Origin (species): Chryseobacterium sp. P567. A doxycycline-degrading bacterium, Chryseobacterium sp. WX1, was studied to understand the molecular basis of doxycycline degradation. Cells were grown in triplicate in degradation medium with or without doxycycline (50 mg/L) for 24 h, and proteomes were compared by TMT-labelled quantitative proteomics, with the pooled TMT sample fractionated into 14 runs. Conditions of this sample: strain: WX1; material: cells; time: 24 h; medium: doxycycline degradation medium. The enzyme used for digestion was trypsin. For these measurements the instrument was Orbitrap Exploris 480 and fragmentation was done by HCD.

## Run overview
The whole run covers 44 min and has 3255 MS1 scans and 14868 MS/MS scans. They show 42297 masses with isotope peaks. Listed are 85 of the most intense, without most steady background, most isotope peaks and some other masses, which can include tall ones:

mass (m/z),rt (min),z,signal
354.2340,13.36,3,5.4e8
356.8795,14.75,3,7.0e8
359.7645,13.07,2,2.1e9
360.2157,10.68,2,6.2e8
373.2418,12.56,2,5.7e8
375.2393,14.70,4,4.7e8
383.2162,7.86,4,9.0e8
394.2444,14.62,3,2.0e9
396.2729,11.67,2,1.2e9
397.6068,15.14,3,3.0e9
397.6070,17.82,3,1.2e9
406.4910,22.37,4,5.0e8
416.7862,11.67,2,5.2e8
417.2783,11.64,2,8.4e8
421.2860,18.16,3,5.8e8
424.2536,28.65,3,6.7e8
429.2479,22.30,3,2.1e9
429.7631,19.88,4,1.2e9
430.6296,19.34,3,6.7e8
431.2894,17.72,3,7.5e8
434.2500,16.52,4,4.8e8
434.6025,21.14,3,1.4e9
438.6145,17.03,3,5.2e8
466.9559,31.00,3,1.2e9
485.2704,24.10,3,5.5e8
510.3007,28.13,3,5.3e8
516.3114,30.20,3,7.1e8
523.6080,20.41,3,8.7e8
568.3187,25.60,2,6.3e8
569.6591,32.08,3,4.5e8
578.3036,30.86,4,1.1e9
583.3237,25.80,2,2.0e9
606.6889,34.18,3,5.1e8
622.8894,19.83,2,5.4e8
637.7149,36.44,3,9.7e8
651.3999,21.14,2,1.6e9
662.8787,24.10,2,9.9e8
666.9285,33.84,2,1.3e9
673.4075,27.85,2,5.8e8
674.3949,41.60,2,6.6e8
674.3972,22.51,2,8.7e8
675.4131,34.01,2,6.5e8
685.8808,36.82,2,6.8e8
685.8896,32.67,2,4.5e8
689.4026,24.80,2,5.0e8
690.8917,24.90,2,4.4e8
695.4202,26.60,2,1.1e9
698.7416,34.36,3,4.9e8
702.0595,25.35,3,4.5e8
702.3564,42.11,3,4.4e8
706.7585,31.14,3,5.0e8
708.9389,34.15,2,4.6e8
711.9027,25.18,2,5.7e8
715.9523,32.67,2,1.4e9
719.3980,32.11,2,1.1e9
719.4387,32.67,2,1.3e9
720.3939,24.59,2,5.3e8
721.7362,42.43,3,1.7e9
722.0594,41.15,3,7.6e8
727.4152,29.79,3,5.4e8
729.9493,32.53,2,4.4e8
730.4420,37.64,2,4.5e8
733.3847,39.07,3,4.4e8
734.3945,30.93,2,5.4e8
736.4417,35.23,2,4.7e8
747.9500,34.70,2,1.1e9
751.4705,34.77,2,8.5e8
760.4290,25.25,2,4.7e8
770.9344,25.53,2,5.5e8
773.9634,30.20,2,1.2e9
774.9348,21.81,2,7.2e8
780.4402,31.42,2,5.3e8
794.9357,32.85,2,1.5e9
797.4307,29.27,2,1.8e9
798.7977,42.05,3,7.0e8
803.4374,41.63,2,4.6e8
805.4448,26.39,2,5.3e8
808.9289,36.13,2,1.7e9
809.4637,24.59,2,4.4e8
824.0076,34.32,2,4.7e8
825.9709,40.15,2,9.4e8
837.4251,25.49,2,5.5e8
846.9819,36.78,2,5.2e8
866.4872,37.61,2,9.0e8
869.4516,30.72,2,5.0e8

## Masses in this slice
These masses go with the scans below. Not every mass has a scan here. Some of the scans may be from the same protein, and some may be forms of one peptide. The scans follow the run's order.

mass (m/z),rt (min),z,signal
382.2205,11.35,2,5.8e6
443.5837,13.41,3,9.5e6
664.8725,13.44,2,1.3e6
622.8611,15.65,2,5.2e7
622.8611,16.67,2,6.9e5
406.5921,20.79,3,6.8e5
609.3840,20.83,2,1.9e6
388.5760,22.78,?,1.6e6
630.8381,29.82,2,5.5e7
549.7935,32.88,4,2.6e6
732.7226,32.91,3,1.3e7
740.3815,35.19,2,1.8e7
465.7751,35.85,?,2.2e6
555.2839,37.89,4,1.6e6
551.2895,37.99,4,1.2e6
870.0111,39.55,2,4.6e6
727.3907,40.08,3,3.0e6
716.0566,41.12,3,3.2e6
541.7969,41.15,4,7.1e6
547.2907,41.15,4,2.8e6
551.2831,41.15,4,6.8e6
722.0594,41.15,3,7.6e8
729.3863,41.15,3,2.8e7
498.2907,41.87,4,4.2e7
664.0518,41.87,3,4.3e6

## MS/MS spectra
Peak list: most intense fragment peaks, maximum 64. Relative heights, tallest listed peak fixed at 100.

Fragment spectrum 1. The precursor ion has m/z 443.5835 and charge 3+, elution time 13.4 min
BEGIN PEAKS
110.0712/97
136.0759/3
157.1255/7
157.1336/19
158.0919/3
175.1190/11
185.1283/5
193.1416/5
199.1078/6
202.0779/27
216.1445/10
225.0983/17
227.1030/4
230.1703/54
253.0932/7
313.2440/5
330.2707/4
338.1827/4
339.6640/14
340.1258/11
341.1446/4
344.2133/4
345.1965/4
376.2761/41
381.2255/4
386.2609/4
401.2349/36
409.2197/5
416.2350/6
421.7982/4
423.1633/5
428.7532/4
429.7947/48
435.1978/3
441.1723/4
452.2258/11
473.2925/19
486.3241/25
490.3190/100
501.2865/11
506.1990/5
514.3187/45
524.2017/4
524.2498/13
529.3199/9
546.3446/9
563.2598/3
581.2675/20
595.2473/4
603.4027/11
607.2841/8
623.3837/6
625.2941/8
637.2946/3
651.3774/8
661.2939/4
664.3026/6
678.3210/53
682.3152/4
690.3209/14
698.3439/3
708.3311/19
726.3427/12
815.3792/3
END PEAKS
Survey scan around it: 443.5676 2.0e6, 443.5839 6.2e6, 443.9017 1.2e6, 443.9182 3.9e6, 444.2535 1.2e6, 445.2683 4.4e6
Ranking:
- ALSHDTTLNK(+229.16) | 99%
Peak labels: 110.0712 is immonium H; 157.1336 is a2; 185.1283 is b2; 230.1703 is cleaved tag; 338.1827 is internal LSH; 340.1258 is internal SHD; 344.2133 is y4-NH3++; 376.2761 is y1; 381.2255 is a4; 409.2197 is b4; 441.1723 is internal SHDT; 473.2925 is y2-NH3; 490.3190 is y2; 524.2498 is b5; 603.4027 is y3; 607.2841 is b6-H2O; 625.2941 is b6; 698.3439 is a7; 708.3311 is b7-H2O; 726.3427 is b7

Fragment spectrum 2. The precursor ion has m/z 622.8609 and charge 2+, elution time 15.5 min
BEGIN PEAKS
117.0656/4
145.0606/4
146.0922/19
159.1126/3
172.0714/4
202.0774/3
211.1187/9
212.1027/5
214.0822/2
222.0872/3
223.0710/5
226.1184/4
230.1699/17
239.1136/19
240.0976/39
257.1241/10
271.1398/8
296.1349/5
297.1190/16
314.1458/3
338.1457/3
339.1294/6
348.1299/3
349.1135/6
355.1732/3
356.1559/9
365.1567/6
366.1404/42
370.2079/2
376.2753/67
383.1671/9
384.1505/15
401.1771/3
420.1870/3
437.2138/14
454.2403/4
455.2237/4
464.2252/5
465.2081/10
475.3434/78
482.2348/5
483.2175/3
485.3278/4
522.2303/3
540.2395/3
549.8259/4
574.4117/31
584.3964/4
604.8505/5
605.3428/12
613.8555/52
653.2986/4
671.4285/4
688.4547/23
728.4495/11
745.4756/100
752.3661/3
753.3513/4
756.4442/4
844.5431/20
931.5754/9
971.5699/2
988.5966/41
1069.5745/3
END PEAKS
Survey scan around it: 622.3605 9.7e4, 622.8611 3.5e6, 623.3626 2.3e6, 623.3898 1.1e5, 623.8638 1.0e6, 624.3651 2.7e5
Ranking:
- QQGSVGNVVK(+229.16) | 99%
Peak labels: 117.0656 is internal GS-CO; 145.0606 is internal GS; 172.0714 is internal GN; 230.1699 is cleaved tag; 239.1136 is b2-H2O; 240.0976 is b2-NH3; 257.1241 is b2; 271.1398 is internal VGN; 296.1349 is b3-H2O; 297.1190 is b3-NH3; 314.1458 is b3; 370.2079 is internal VGNV; 376.2753 is y1; 383.1671 is b4-H2O; 384.1505 is b4-NH3; 401.1771 is b4; 475.3434 is y2; 482.2348 is b5-H2O; 483.2175 is b5-NH3; 540.2395 is b6-NH3; 549.8259 is y9-H2O++; 574.4117 is y3; 613.8555 is p-H2O++; 653.2986 is b7-H2O; 671.4285 is y4-NH3; 688.4547 is y4; 728.4495 is y5-NH3; 745.4756 is y5; 752.3661 is b8-H2O; 753.3513 is b8-NH3; 844.5431 is y6; 931.5754 is y7; 971.5699 is y8-NH3; 988.5966 is y8

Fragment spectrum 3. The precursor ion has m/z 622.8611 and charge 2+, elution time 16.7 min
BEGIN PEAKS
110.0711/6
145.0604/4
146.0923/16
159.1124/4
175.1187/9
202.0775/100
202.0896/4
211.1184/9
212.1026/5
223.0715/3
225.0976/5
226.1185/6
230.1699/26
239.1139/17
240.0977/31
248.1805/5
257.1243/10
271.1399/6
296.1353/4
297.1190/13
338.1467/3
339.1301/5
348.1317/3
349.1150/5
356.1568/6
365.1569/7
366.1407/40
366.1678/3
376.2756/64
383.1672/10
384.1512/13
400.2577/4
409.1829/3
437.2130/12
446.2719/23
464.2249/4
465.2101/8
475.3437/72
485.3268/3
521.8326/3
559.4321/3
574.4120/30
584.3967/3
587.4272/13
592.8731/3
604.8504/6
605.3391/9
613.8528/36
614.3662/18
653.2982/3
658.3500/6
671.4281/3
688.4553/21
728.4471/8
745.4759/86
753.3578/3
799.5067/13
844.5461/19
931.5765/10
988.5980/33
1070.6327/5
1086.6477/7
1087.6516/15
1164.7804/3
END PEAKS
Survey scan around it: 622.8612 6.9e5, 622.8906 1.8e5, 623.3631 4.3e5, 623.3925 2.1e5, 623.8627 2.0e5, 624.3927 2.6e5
Same precursor as scan 2. Recurring here: scan 2's y1, y2, y3, y4, y5, y6, y7 and y8.
Ranking:
- QQGSVGNVVK(+229.16) | 99%
Peak labels: 145.0604 is internal GS; 230.1699 is cleaved tag; 239.1139 is b2-H2O; 240.0977 is b2-NH3; 257.1243 is b2; 271.1399 is internal VGN; 296.1353 is b3-H2O; 297.1190 is b3-NH3; 376.2756 is y1; 383.1672 is b4-H2O; 384.1512 is b4-NH3; 475.3437 is y2; 574.4120 is y3; 613.8528 is p-H2O++; 653.2982 is b7-H2O; 671.4281 is y4-NH3; 688.4553 is y4; 728.4471 is y5-NH3; 745.4759 is y5; 753.3578 is b8-NH3; 844.5461 is y6; 931.5765 is y7; 988.5980 is y8

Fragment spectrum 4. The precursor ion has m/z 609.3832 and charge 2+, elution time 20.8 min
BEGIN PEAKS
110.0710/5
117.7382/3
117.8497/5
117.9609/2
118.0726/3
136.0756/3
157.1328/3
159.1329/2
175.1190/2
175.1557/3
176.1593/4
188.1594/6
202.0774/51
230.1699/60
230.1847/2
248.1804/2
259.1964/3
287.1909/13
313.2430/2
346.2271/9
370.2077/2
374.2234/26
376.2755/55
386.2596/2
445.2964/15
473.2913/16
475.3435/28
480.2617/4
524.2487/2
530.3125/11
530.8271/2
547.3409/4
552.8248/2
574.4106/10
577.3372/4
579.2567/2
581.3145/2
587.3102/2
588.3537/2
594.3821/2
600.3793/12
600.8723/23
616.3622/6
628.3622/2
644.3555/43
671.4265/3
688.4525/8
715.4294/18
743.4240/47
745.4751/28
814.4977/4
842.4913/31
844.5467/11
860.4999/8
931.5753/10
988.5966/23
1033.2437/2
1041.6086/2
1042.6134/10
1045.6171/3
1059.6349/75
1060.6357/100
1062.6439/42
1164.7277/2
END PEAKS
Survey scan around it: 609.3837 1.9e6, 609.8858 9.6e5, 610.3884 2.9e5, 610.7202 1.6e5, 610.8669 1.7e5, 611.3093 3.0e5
Compared with scan 2, this peptide measures about 26.96 Da lighter. Shared peaks include that scan's y1, y2, y3, y4, y5, y6 and y7. Moved by the same mass: scan 2's b3 to 287.1909 (b1 here), b4 to 374.2234 (b2 here).
Ranking:
- (+229.16)-GSVGNVVK(+229.16) | 99%
Peak labels: 230.1699 is cleaved tag; 259.1964 is a1; 287.1909 is b1; 346.2271 is a2; 370.2077 is internal VGNV; 374.2234 is b2; 376.2755 is y1; 445.2964 is a3; 473.2913 is b3; 475.3435 is y2; 530.3125 is b4; 574.4106 is y3; 600.3793 is p-H2O++; 600.8723 is p-NH3++; 616.3622 is a5; 644.3555 is b5; 671.4265 is y4-NH3; 688.4525 is y4; 715.4294 is a6; 743.4240 is b6; 745.4751 is y5; 814.4977 is a7; 842.4913 is b7; 844.5467 is y6; 931.5753 is y7

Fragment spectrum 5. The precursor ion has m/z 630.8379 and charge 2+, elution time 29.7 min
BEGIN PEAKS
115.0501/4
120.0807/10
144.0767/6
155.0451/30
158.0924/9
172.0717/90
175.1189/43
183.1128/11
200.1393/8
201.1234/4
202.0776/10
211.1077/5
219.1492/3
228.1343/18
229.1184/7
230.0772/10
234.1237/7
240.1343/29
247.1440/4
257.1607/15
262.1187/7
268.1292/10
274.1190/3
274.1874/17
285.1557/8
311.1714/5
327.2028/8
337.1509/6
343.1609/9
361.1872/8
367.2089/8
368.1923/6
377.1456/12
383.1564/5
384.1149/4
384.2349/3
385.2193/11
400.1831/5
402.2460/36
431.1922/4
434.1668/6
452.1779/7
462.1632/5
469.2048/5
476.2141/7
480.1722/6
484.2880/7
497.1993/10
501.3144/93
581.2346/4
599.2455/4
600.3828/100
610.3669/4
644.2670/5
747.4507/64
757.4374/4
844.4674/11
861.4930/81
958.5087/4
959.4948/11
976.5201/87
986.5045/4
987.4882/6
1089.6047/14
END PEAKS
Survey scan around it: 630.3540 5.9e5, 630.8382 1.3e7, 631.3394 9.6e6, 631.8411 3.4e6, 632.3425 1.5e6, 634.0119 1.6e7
Ranking:
- GNLDNFVVQVR | 99%
Peak labels: 120.0807 is immonium F; 144.0767 is a2; 155.0451 is b2-NH3; 158.0924 is y1-NH3; 172.0717 is b2; 175.1189 is y1; 200.1393 is internal NL-CO; 201.1234 is internal LD-CO; 219.1492 is internal FV-CO; 228.1343 is internal NL; 229.1184 is internal LD; 230.0772 is internal DN; 234.1237 is internal NF-CO; 247.1440 is internal FV; 257.1607 is a3; 262.1187 is internal NF; 268.1292 is b3-NH3; 274.1874 is y2; 285.1557 is b3; 327.2028 is internal VVQ; 343.1609 is internal NLD; 361.1872 is internal NFV; 377.1456 is internal DNF; 383.1564 is b4-NH3; 384.2349 is y3-H2O; 385.2193 is y3-NH3; 400.1831 is b4; 402.2460 is y3; 476.2141 is internal DNFV; 484.2880 is y4-NH3; 497.1993 is b5-NH3; 501.3144 is y4; 600.3828 is y5; 644.2670 is b6-NH3; 747.4507 is y6; 844.4674 is y7-NH3; 861.4930 is y7; 958.5087 is y8-H2O; 959.4948 is y8-NH3; 976.5201 is y8; 987.4882 is b9; 1089.6047 is y9

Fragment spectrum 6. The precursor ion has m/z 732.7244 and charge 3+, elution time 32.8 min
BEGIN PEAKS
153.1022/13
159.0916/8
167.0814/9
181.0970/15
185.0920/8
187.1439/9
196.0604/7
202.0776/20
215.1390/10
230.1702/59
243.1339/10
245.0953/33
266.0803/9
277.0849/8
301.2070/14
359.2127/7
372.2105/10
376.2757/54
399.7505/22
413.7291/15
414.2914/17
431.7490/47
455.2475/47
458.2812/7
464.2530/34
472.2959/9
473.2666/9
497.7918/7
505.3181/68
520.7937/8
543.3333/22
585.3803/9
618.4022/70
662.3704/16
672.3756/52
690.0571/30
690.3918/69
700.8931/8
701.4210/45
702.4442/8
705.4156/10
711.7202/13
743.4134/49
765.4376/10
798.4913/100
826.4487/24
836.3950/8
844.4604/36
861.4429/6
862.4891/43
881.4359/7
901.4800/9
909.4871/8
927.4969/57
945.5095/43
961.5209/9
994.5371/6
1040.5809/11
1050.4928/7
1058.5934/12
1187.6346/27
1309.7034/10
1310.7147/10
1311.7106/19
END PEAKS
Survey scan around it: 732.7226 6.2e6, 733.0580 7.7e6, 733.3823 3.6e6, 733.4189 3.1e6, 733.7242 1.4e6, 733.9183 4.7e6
Ranking:
- (+229.16)-AIEEATTLEM(+15.99)PM(+15.99)LEK(+229.16) | 99%
Peak labels: 187.1439 is internal TL-CO; 215.1390 is internal TL; 230.1702 is cleaved tag; 243.1339 is internal IE; 245.0953 is internal M(+15.99)P; 277.0849 is internal EM(+15.99); 301.2070 is b1; 376.2757 is y1; 399.7505 is y5-CH4SO++; 414.2914 is b2; 431.7490 is y5++; 505.3181 is y2; 543.3333 is b3; 618.4022 is y3; 672.3756 is b4; 743.4134 is b5; 765.4376 is y4; 798.4913 is y5-CH4SO; 826.4487 is b6-H2O; 844.4604 is b6; 862.4891 is y5; 927.4969 is b7-H2O; 945.5095 is b7; 1040.5809 is b8-H2O; 1058.5934 is b8; 1187.6346 is b9

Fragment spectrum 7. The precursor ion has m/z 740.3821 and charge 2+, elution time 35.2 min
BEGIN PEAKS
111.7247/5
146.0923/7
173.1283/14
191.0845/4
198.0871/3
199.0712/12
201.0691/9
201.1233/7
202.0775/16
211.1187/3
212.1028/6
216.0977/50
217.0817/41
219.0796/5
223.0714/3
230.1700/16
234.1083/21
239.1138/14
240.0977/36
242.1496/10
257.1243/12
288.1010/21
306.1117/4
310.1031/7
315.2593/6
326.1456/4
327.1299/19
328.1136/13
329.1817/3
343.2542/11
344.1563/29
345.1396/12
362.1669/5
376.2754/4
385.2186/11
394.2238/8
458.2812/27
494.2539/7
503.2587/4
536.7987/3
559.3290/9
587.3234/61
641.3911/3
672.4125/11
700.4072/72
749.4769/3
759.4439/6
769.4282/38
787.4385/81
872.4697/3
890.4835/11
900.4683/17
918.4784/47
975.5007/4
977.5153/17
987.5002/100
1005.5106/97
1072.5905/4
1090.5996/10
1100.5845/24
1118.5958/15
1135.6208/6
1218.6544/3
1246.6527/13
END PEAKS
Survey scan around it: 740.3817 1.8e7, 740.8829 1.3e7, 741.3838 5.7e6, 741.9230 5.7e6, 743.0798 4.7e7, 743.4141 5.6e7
Ranking:
- (+229.16)-IDEISMSIQQS | 99%
Peak labels: 173.1283 is internal IS-CO; 191.0845 is internal SM-CO; 201.0691 is internal SM-H2O; 201.1233 is internal IS; 216.0977 is y2-H2O; 217.0817 is y2-NH3; 219.0796 is internal SM; 230.1700 is cleaved tag; 234.1083 is y2; 242.1496 is internal IQ; 257.1243 is internal QQ; 288.1010 is internal SMS-H2O; 306.1117 is internal SMS; 315.2593 is a1; 329.1817 is internal SIQ; 343.2542 is b1; 344.1563 is y3-H2O; 345.1396 is y3-NH3; 362.1669 is y3; 458.2812 is b2; 559.3290 is a3; 587.3234 is b3; 672.4125 is a4; 700.4072 is b4; 759.4439 is a5; 769.4282 is b5-H2O; 787.4385 is b5; 890.4835 is a6; 900.4683 is b6-H2O; 918.4784 is b6; 977.5153 is a7; 987.5002 is b7-H2O; 1005.5106 is b7; 1090.5996 is a8; 1100.5845 is b8-H2O; 1118.5958 is b8; 1218.6544 is a9; 1246.6527 is b9

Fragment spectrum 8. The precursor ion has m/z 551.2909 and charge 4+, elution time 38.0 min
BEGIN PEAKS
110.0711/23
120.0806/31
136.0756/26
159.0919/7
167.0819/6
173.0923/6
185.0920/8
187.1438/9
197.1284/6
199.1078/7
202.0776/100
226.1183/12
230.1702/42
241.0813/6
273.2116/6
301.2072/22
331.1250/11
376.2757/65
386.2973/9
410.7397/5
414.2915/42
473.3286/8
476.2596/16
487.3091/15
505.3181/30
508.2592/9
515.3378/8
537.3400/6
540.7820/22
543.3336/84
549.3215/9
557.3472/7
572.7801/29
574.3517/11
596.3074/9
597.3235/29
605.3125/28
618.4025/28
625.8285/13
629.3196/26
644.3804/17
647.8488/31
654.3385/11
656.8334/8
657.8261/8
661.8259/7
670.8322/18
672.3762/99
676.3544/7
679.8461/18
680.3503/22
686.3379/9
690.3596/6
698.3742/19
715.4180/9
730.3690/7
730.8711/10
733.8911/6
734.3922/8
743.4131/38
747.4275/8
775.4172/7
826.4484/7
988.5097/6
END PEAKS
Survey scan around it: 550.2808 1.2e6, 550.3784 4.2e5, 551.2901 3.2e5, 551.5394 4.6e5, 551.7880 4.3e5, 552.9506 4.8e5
Against scan 6, this peptide measures about 5.98 Da heavier. Recurring here: that scan's b1, b2, b3, b4, b5, y1, y2 and y3.
Ranking:
- (+229.16)-AIEEATTLEMPM(+15.99)LEK(+229.16) and a sodium ion in place of a proton (+21.982 Da), position not fixed by the fragments | 75%
- (+229.16)-AIEEATTLEM(+15.99)PMLEK(+229.16) with a sodium ion in place of a proton (+21.982 Da); the site is not settled | 10%
Peak labels (first sequence): 173.0923 is internal AT; 230.1702 is cleaved tag; 273.2116 is a1; 301.2072 is b1; 376.2757 is y1; 386.2973 is a2; 414.2915 is b2; 487.3091 is y2-H2O; 505.3181 is y2; 515.3378 is a3; 540.7820 is y7-CH4SO++; 543.3336 is b3; 572.7801 is y7++; 597.3235 is y8-CH4SO++; 618.4025 is y3; 629.3196 is y8++; 644.3804 is a4; 647.8488 is y9-CH4SO++; 672.3762 is b4; 679.8461 is y9++; 680.3503 is y9++ isotope; 698.3742 is y10-CH4SO++; 715.4180 is a5; 730.3690 is y10++; 730.8711 is y10++ isotope; 743.4131 is b5; 747.4275 is y4-H2O; 826.4484 is b6-H2O

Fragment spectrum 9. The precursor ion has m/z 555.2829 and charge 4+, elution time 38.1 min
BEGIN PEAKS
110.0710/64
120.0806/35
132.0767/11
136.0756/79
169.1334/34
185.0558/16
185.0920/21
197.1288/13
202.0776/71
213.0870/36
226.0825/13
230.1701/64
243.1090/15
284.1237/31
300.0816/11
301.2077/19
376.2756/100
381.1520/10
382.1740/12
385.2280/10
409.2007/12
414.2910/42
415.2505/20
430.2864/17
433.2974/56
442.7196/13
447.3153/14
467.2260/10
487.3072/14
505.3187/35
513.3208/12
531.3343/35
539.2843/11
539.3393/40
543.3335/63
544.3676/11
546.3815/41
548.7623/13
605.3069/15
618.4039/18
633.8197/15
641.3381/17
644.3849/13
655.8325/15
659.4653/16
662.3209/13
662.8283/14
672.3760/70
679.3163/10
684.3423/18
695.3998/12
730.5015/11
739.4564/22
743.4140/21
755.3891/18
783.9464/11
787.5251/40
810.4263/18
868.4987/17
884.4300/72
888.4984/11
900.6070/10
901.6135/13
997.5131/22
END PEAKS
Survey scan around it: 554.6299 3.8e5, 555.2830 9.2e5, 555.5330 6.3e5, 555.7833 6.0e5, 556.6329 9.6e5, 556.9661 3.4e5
Compared with scan 6, this peptide measures about 21.95 Da heavier. Shared peaks include that scan's b1, b2, b3, b4, b5, y1, y2 and y3.
Ranking:
- (+229.16)-AIEEATTLEMPM(+15.99)LEK(+229.16) with a calcium ion in place of two protons (+37.947 Da) (unlocalised) | 60%
- (+229.16)-AIEEATTLEM(+15.99)PMLEK(+229.16) and a calcium ion in place of two protons (+37.947 Da), position not fixed by the fragments | 30%
Peak labels (first sequence): 230.1701 is cleaved tag; 301.2077 is b1; 376.2756 is y1; 414.2910 is b2; 487.3072 is y2-H2O; 505.3187 is y2; 539.2843 is p-CH4SO++++; 543.3335 is b3; 618.4039 is y3; 644.3849 is a4; 672.3760 is b4; 679.3163 is y9-NH3++; 743.4140 is b5

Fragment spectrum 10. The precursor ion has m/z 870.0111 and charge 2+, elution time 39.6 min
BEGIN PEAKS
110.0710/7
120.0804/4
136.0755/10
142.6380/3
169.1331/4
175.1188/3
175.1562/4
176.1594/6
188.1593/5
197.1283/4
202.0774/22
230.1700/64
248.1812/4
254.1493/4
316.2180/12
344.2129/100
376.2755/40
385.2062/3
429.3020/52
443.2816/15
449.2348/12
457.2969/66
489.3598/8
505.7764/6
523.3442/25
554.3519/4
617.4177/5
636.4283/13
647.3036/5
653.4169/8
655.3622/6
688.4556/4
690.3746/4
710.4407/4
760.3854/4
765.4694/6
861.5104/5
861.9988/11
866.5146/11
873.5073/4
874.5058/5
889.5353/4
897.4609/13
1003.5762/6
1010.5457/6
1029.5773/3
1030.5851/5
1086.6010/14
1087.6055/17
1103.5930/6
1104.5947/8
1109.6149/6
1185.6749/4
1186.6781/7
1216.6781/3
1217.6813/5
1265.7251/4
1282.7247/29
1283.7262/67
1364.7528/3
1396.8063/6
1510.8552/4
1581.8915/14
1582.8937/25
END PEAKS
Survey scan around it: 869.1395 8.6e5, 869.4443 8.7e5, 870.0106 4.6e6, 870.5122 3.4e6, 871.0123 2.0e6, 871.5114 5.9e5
Ranking:
- (+229.16)-NIPVGYTEIFK(+229.16) | 99%
Peak labels: 120.0804 is immonium F; 136.0755 is immonium Y; 169.1331 is internal PV-CO; 197.1283 is internal PV; 230.1700 is cleaved tag; 254.1493 is internal PVG; 316.2180 is a1; 344.2129 is b1; 376.2755 is y1; 429.3020 is a2; 457.2969 is b2; 523.3442 is y2; 554.3519 is b3; 636.4283 is y3; 647.3036 is internal PVGYTE; 653.4169 is b4; 710.4407 is b5; 765.4694 is y4; 866.5146 is y5; 873.5073 is b6; 874.5058 is b6 isotope; 1029.5773 is y6; 1086.6010 is y7; 1087.6055 is y7 isotope; 1103.5930 is b8; 1185.6749 is y8; 1216.6781 is b9; 1282.7247 is y9

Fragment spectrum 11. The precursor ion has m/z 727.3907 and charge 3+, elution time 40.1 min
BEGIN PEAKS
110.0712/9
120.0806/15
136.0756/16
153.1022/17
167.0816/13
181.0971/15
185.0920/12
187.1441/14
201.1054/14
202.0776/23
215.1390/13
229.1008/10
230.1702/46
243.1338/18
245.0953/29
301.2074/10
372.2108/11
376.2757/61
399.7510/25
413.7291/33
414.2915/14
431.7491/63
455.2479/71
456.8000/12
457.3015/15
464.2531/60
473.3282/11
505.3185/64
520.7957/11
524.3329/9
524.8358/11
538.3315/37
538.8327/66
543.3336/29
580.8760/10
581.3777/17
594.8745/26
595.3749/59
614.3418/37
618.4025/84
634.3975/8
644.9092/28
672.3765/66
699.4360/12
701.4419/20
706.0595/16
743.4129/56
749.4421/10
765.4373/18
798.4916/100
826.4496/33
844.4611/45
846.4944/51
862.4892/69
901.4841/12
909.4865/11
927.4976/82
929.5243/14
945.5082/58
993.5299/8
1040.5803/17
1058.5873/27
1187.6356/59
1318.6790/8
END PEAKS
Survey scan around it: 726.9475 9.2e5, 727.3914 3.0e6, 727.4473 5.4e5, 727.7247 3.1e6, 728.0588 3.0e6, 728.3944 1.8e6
Compared with scan 6, the neutral mass is about 16.00 Da lighter. The peaks in common include that scan's b8, b9, y1, y2, y3, y4, y5 and y5++.
Ranking:
- (+229.16)-AIEEATTLEMPM(+15.99)LEK(+229.16) | 98%
Peak labels: 187.1441 is internal TL-CO; 201.1054 is internal MP-CO; 215.1390 is internal TL; 229.1008 is internal MP; 230.1702 is cleaved tag; 243.1338 is internal IE; 245.0953 is internal PM(+15.99); 301.2074 is b1; 376.2757 is y1; 399.7510 is y5-CH4SO++; 414.2915 is b2; 431.7491 is y5++; 505.3185 is y2; 543.3336 is b3; 618.4025 is y3; 672.3765 is b4; 701.4419 is y4-CH4SO; 706.0595 is p-CH4SO+++; 743.4129 is b5; 765.4373 is y4; 798.4916 is y5-CH4SO; 826.4496 is b6-H2O; 844.4611 is b6; 862.4892 is y5; 927.4976 is b7-H2O; 945.5082 is b7; 993.5299 is y6; 1040.5803 is b8-H2O; 1058.5873 is b8; 1187.6356 is b9; 1318.6790 is b10

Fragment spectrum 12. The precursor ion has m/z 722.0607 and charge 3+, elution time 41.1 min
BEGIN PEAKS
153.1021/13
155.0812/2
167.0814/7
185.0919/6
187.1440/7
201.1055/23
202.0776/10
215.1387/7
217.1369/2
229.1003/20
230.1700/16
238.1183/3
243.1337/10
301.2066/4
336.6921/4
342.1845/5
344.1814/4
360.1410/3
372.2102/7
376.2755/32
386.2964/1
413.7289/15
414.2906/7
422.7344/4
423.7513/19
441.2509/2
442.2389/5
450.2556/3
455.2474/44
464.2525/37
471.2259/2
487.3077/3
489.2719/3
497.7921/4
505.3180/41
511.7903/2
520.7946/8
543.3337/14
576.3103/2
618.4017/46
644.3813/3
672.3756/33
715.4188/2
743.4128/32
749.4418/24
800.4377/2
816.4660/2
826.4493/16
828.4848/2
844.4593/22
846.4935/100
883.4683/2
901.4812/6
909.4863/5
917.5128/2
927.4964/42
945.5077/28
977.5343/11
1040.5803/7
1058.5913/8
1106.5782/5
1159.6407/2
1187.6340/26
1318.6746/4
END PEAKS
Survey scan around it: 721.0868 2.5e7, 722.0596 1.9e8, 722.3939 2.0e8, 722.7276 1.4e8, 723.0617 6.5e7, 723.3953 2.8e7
Against scan 11, this peptide measures about 15.99 Da lighter. Recurring here: that scan's b6, b7, b8, b9, b10, y1, y2 and y3. Shifted by that mass, divided by the ion's charge: that scan's y4 to 749.4418, y5 to 846.4935, y5++ to 423.7513, y6 to 977.5343.
Ranking:
- (+229.16)-AIEEATTLEMPMLEK(+229.16) | 99%
Peak labels: 187.1440 is internal TL-CO; 201.1055 is internal MP-CO; 215.1387 is internal TL; 229.1003 is internal MP; 230.1700 is cleaved tag; 243.1337 is internal IE; 301.2066 is b1; 342.1845 is internal PML; 344.1814 is internal TLE; 360.1410 is internal MPM; 376.2755 is y1; 386.2964 is a2; 414.2906 is b2; 423.7513 is y5++; 471.2259 is internal LEMP; 487.3077 is y2-H2O; 489.2719 is y6++; 505.3180 is y2; 543.3337 is b3; 618.4017 is y3; 644.3813 is a4; 672.3756 is b4; 715.4188 is a5; 743.4128 is b5; 749.4418 is y4; 816.4660 is a6; 826.4493 is b6-H2O; 828.4848 is y5-H2O; 844.4593 is b6; 846.4935 is y5; 917.5128 is a7; 927.4964 is b7-H2O; 945.5077 is b7; 977.5343 is y6; 1040.5803 is b8-H2O; 1058.5913 is b8; 1106.5782 is y7; 1159.6407 is a9; 1187.6340 is b9; 1318.6746 is b10

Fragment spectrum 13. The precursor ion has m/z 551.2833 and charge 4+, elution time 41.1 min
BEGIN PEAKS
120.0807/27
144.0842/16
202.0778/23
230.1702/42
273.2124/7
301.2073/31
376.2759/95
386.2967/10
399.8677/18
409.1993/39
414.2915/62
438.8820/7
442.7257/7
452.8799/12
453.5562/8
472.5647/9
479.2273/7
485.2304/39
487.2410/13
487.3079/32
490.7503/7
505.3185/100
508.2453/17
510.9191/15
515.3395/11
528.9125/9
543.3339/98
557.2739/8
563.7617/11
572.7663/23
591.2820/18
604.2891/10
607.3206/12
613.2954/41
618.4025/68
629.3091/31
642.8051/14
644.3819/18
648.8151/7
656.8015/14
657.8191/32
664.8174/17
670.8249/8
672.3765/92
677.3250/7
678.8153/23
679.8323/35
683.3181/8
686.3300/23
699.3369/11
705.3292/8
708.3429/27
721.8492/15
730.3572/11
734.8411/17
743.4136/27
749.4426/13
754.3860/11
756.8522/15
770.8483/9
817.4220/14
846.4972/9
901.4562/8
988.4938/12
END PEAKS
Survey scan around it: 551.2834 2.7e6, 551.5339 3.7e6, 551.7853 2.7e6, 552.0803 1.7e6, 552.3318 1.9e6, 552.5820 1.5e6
Compared with scan 12, the neutral mass is about 37.94 Da heavier. Shared peaks include scan 12's b3, b4, b5, y1, y2, y3, y4 and y5.
Ranking:
- (+229.16)-AIEEATTLEMPMLEK(+229.16) plus a calcium ion in place of two protons (+37.947 Da), site not determined | 90%
Peak labels: 230.1702 is cleaved tag; 273.2124 is a1; 301.2073 is b1; 376.2759 is y1; 386.2967 is a2; 414.2915 is b2; 487.3079 is y2-H2O; 505.3185 is y2; 515.3395 is a3; 543.3339 is b3; 563.7617 is y7-H2O++; 572.7663 is y7++; 618.4025 is y3; 629.3091 is y8++; 644.3819 is a4; 670.8249 is y9-H2O++; 672.3765 is b4; 679.8323 is y9++; 721.8492 is y10-NH3++; 730.3572 is y10++; 743.4136 is b5; 749.4426 is y4; 846.4972 is y5

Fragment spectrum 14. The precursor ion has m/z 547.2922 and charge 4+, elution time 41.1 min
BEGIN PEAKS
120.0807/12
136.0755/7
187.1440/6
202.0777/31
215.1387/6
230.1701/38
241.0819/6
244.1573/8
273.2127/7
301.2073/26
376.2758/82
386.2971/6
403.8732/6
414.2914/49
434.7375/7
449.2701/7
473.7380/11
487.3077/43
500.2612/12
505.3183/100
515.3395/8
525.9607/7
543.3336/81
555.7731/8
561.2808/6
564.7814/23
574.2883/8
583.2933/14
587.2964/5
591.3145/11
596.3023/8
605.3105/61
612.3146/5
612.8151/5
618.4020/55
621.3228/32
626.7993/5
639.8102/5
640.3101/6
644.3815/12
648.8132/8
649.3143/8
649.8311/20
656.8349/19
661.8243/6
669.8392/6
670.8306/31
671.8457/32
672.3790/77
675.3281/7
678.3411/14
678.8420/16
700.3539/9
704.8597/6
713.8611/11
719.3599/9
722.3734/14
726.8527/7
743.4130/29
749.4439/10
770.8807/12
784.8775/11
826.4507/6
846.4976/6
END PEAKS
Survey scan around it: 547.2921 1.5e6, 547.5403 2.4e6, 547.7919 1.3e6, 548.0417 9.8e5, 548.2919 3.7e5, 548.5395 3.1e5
Compared with scan 12, the neutral mass is about 21.98 Da heavier. Shared peaks include that scan's b3, b4, b5, y1, y2, y3, y4 and y5.
Ranking:
- (+229.16)-AIEEATTLEMPMLEK(+229.16) with a sodium ion in place of a proton (+21.982 Da) (unlocalised) | 90%
Peak labels: 187.1440 is internal TL-CO; 215.1387 is internal TL; 230.1701 is cleaved tag; 244.1573 is y2-H2O++; 273.2127 is a1; 301.2073 is b1; 376.2758 is y1; 386.2971 is a2; 414.2914 is b2; 487.3077 is y2-H2O; 505.3183 is y2; 515.3395 is a3; 543.3336 is b3; 555.7731 is y7-H2O++; 564.7814 is y7++; 612.3146 is y8-H2O++; 612.8151 is y8-NH3++; 618.4020 is y3; 621.3228 is y8++; 644.3815 is a4; 671.8457 is y9++; 672.3790 is b4; 713.8611 is y10-NH3++; 722.3734 is y10++; 743.4130 is b5; 749.4439 is y4; 826.4507 is b6-H2O; 846.4976 is y5

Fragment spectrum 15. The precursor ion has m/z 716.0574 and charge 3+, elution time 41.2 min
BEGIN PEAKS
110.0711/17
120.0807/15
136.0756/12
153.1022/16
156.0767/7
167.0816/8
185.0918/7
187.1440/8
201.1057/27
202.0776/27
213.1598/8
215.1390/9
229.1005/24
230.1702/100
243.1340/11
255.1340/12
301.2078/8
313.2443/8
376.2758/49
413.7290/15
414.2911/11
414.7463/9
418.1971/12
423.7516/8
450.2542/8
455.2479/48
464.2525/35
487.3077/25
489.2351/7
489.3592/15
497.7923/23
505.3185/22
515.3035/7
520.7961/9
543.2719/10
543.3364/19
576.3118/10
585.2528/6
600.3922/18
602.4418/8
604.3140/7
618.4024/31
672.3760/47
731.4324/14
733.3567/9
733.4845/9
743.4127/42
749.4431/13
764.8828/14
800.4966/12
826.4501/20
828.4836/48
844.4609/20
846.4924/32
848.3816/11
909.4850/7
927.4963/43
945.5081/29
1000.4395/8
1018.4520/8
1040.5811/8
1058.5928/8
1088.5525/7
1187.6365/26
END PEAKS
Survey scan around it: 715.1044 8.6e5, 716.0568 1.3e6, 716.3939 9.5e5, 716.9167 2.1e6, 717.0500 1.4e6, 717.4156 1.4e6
Ranking: not identified

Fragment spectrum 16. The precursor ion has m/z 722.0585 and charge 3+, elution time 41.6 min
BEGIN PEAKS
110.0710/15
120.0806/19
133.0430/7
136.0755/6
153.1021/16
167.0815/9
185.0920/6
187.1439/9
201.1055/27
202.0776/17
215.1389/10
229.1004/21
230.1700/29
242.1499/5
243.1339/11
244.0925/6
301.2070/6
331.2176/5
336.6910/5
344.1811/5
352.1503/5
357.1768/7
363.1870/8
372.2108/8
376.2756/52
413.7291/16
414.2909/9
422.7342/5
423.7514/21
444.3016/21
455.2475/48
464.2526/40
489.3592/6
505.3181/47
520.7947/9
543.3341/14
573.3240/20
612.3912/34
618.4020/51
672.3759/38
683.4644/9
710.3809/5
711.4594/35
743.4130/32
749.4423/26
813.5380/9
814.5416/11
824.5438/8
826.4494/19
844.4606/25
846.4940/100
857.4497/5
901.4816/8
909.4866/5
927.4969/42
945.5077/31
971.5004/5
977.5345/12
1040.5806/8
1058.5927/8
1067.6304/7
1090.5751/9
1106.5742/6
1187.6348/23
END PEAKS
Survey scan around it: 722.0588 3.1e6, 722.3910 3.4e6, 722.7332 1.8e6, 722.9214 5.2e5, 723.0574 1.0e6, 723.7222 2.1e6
Same precursor as scan 12. Recurring here: scan 12's y1, y2, y3, y4, y5, y5++, y6 and y7.
Ranking:
- (+229.16)-AIEEATTLEMPMLEK(+229.16) | 99%
Peak labels: 187.1439 is internal TL-CO; 201.1055 is internal MP-CO; 215.1389 is internal TL; 229.1004 is internal MP; 230.1700 is cleaved tag; 243.1339 is internal IE; 301.2070 is b1; 344.1811 is internal TLE; 376.2756 is y1; 414.2909 is b2; 423.7514 is y5++; 505.3181 is y2; 543.3341 is b3; 618.4020 is y3; 672.3759 is b4; 743.4130 is b5; 749.4423 is y4; 826.4494 is b6-H2O; 844.4606 is b6; 846.4940 is y5; 927.4969 is b7-H2O; 945.5077 is b7; 977.5345 is y6; 1040.5806 is b8-H2O; 1058.5927 is b8; 1106.5742 is y7; 1187.6348 is b9

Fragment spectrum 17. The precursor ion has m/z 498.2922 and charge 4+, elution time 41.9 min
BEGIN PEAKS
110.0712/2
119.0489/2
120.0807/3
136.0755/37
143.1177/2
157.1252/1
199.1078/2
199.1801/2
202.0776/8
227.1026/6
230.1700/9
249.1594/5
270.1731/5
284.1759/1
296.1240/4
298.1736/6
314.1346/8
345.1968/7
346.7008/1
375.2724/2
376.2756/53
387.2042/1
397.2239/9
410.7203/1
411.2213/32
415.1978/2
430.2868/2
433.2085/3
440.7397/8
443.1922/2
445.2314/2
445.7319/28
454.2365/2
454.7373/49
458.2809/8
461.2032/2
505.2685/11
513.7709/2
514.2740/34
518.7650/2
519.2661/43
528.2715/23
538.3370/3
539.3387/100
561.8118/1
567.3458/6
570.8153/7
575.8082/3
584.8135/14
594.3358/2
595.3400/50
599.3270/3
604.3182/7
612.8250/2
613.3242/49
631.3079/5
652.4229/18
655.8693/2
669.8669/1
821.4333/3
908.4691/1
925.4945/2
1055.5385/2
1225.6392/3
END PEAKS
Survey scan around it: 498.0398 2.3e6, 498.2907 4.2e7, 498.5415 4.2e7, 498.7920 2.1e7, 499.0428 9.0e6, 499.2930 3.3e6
Ranking:
- (+229.16)-DIHPESFLGIIYK(+229.16) | 99%
Peak labels: 110.0712 is immonium H; 120.0807 is immonium F; 136.0755 is immonium Y; 199.1078 is internal PE-CO; 227.1026 is internal PE; 230.1700 is cleaved tag; 270.1731 is y2++; 296.1240 is internal PES-H2O; 298.1736 is b3++; 314.1346 is internal PES; 345.1968 is b1; 346.7008 is b4++; 376.2756 is y1; 411.2213 is b5++; 430.2868 is a2; 445.7319 is b6-H2O++; 454.7373 is b6++; 458.2809 is b2; 461.2032 is internal PESF; 519.2661 is b7-H2O++; 528.2715 is b7++; 539.3387 is y2; 567.3458 is a3; 575.8082 is b8-H2O++; 584.8135 is b8++; 595.3400 is b3; 604.3182 is b9-H2O++; 613.3242 is b9++; 631.3079 is internal PESFLG; 652.4229 is y3; 669.8669 is b10++; 821.4333 is b5; 908.4691 is b6; 1055.5385 is b7; 1225.6392 is b9

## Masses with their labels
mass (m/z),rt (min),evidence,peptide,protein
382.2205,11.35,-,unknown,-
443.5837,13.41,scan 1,ALSHDTTLNK(+229.16),MotA/TolQ/ExbB proton channel family protein (A0A411DHX4)
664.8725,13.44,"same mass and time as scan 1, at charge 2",ALSHDTTLNK(+229.16),MotA/TolQ/ExbB proton channel family protein (A0A411DHX4)
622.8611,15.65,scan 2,QQGSVGNVVK(+229.16),MotA/TolQ/ExbB proton channel family protein (A0A411DHX4)
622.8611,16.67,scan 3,QQGSVGNVVK(+229.16),MotA/TolQ/ExbB proton channel family protein (A0A411DHX4)
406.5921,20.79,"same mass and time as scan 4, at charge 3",(+229.16)-GSVGNVVK(+229.16),MotA/TolQ/ExbB proton channel family protein (A0A411DHX4)
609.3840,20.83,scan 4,(+229.16)-GSVGNVVK(+229.16),MotA/TolQ/ExbB proton channel family protein (A0A411DHX4)
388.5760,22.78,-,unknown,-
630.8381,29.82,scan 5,GNLDNFVVQVR,MotA/TolQ/ExbB proton channel family protein (A0A411DHX4)
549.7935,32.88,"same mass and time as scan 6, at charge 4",(+229.16)-AIEEATTLEM(+15.99)PM(+15.99)LEK(+229.16),MotA/TolQ/ExbB proton channel family protein (A0A411DHX4)
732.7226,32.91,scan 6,(+229.16)-AIEEATTLEM(+15.99)PM(+15.99)LEK(+229.16),MotA/TolQ/ExbB proton channel family protein (A0A411DHX4)
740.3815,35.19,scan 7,(+229.16)-IDEISMSIQQS,MotA/TolQ/ExbB proton channel family protein (A0A411DHX4)
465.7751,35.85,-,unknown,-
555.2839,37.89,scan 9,(+229.16)-AIEEATTLEMPM(+15.99)LEK(+229.16) with a calcium ion in place of two protons (+37.947 Da) (unlocalised) (site uncertain),MotA/TolQ/ExbB proton channel family protein (A0A411DHX4)
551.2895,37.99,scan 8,"(+229.16)-AIEEATTLEMPM(+15.99)LEK(+229.16), carrying a sodium ion in place of a proton (+21.982 Da) at an undetermined site (site uncertain)",MotA/TolQ/ExbB proton channel family protein (A0A411DHX4)
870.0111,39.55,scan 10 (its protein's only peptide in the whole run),(+229.16)-NIPVGYTEIFK(+229.16),Glycine zipper family protein (A0A411DS66) (rests on one peptide)
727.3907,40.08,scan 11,(+229.16)-AIEEATTLEMPM(+15.99)LEK(+229.16),MotA/TolQ/ExbB proton channel family protein (A0A411DHX4)
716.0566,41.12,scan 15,unknown,-
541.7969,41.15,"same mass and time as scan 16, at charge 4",(+229.16)-AIEEATTLEMPMLEK(+229.16),MotA/TolQ/ExbB proton channel family protein (A0A411DHX4)
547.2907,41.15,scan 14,(+229.16)-AIEEATTLEMPMLEK(+229.16) with a sodium ion in place of a proton (+21.982 Da); the site is not settled,MotA/TolQ/ExbB proton channel family protein (A0A411DHX4)
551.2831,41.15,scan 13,"(+229.16)-AIEEATTLEMPMLEK(+229.16), carrying a calcium ion in place of two protons (+37.947 Da) at an undetermined site",MotA/TolQ/ExbB proton channel family protein (A0A411DHX4)
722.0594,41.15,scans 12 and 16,(+229.16)-AIEEATTLEMPMLEK(+229.16),MotA/TolQ/ExbB proton channel family protein (A0A411DHX4)
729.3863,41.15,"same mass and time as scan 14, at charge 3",(+229.16)-AIEEATTLEMPMLEK(+229.16) + a sodium ion in place of a proton (+21.982 Da) (site open),MotA/TolQ/ExbB proton channel family protein (A0A411DHX4)
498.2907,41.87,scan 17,(+229.16)-DIHPESFLGIIYK(+229.16),MotA/TolQ/ExbB proton channel family protein (A0A411DHX4)
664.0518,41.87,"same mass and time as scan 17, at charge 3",(+229.16)-DIHPESFLGIIYK(+229.16),MotA/TolQ/ExbB proton channel family protein (A0A411DHX4)

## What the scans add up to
- Scans 1, 2, 3, 4, 5, 6, 7, 8, 9, 11, 12, 13, 14, 16 and 17: 7 peptides of MotA/TolQ/ExbB proton channel family protein (EU348_01915, A0A411DHX4, Chryseobacterium indologenes). These scans cover residues 67-79, 112-122, 140-149, 157-166, 176-190 and 272-282 of its 287 residues.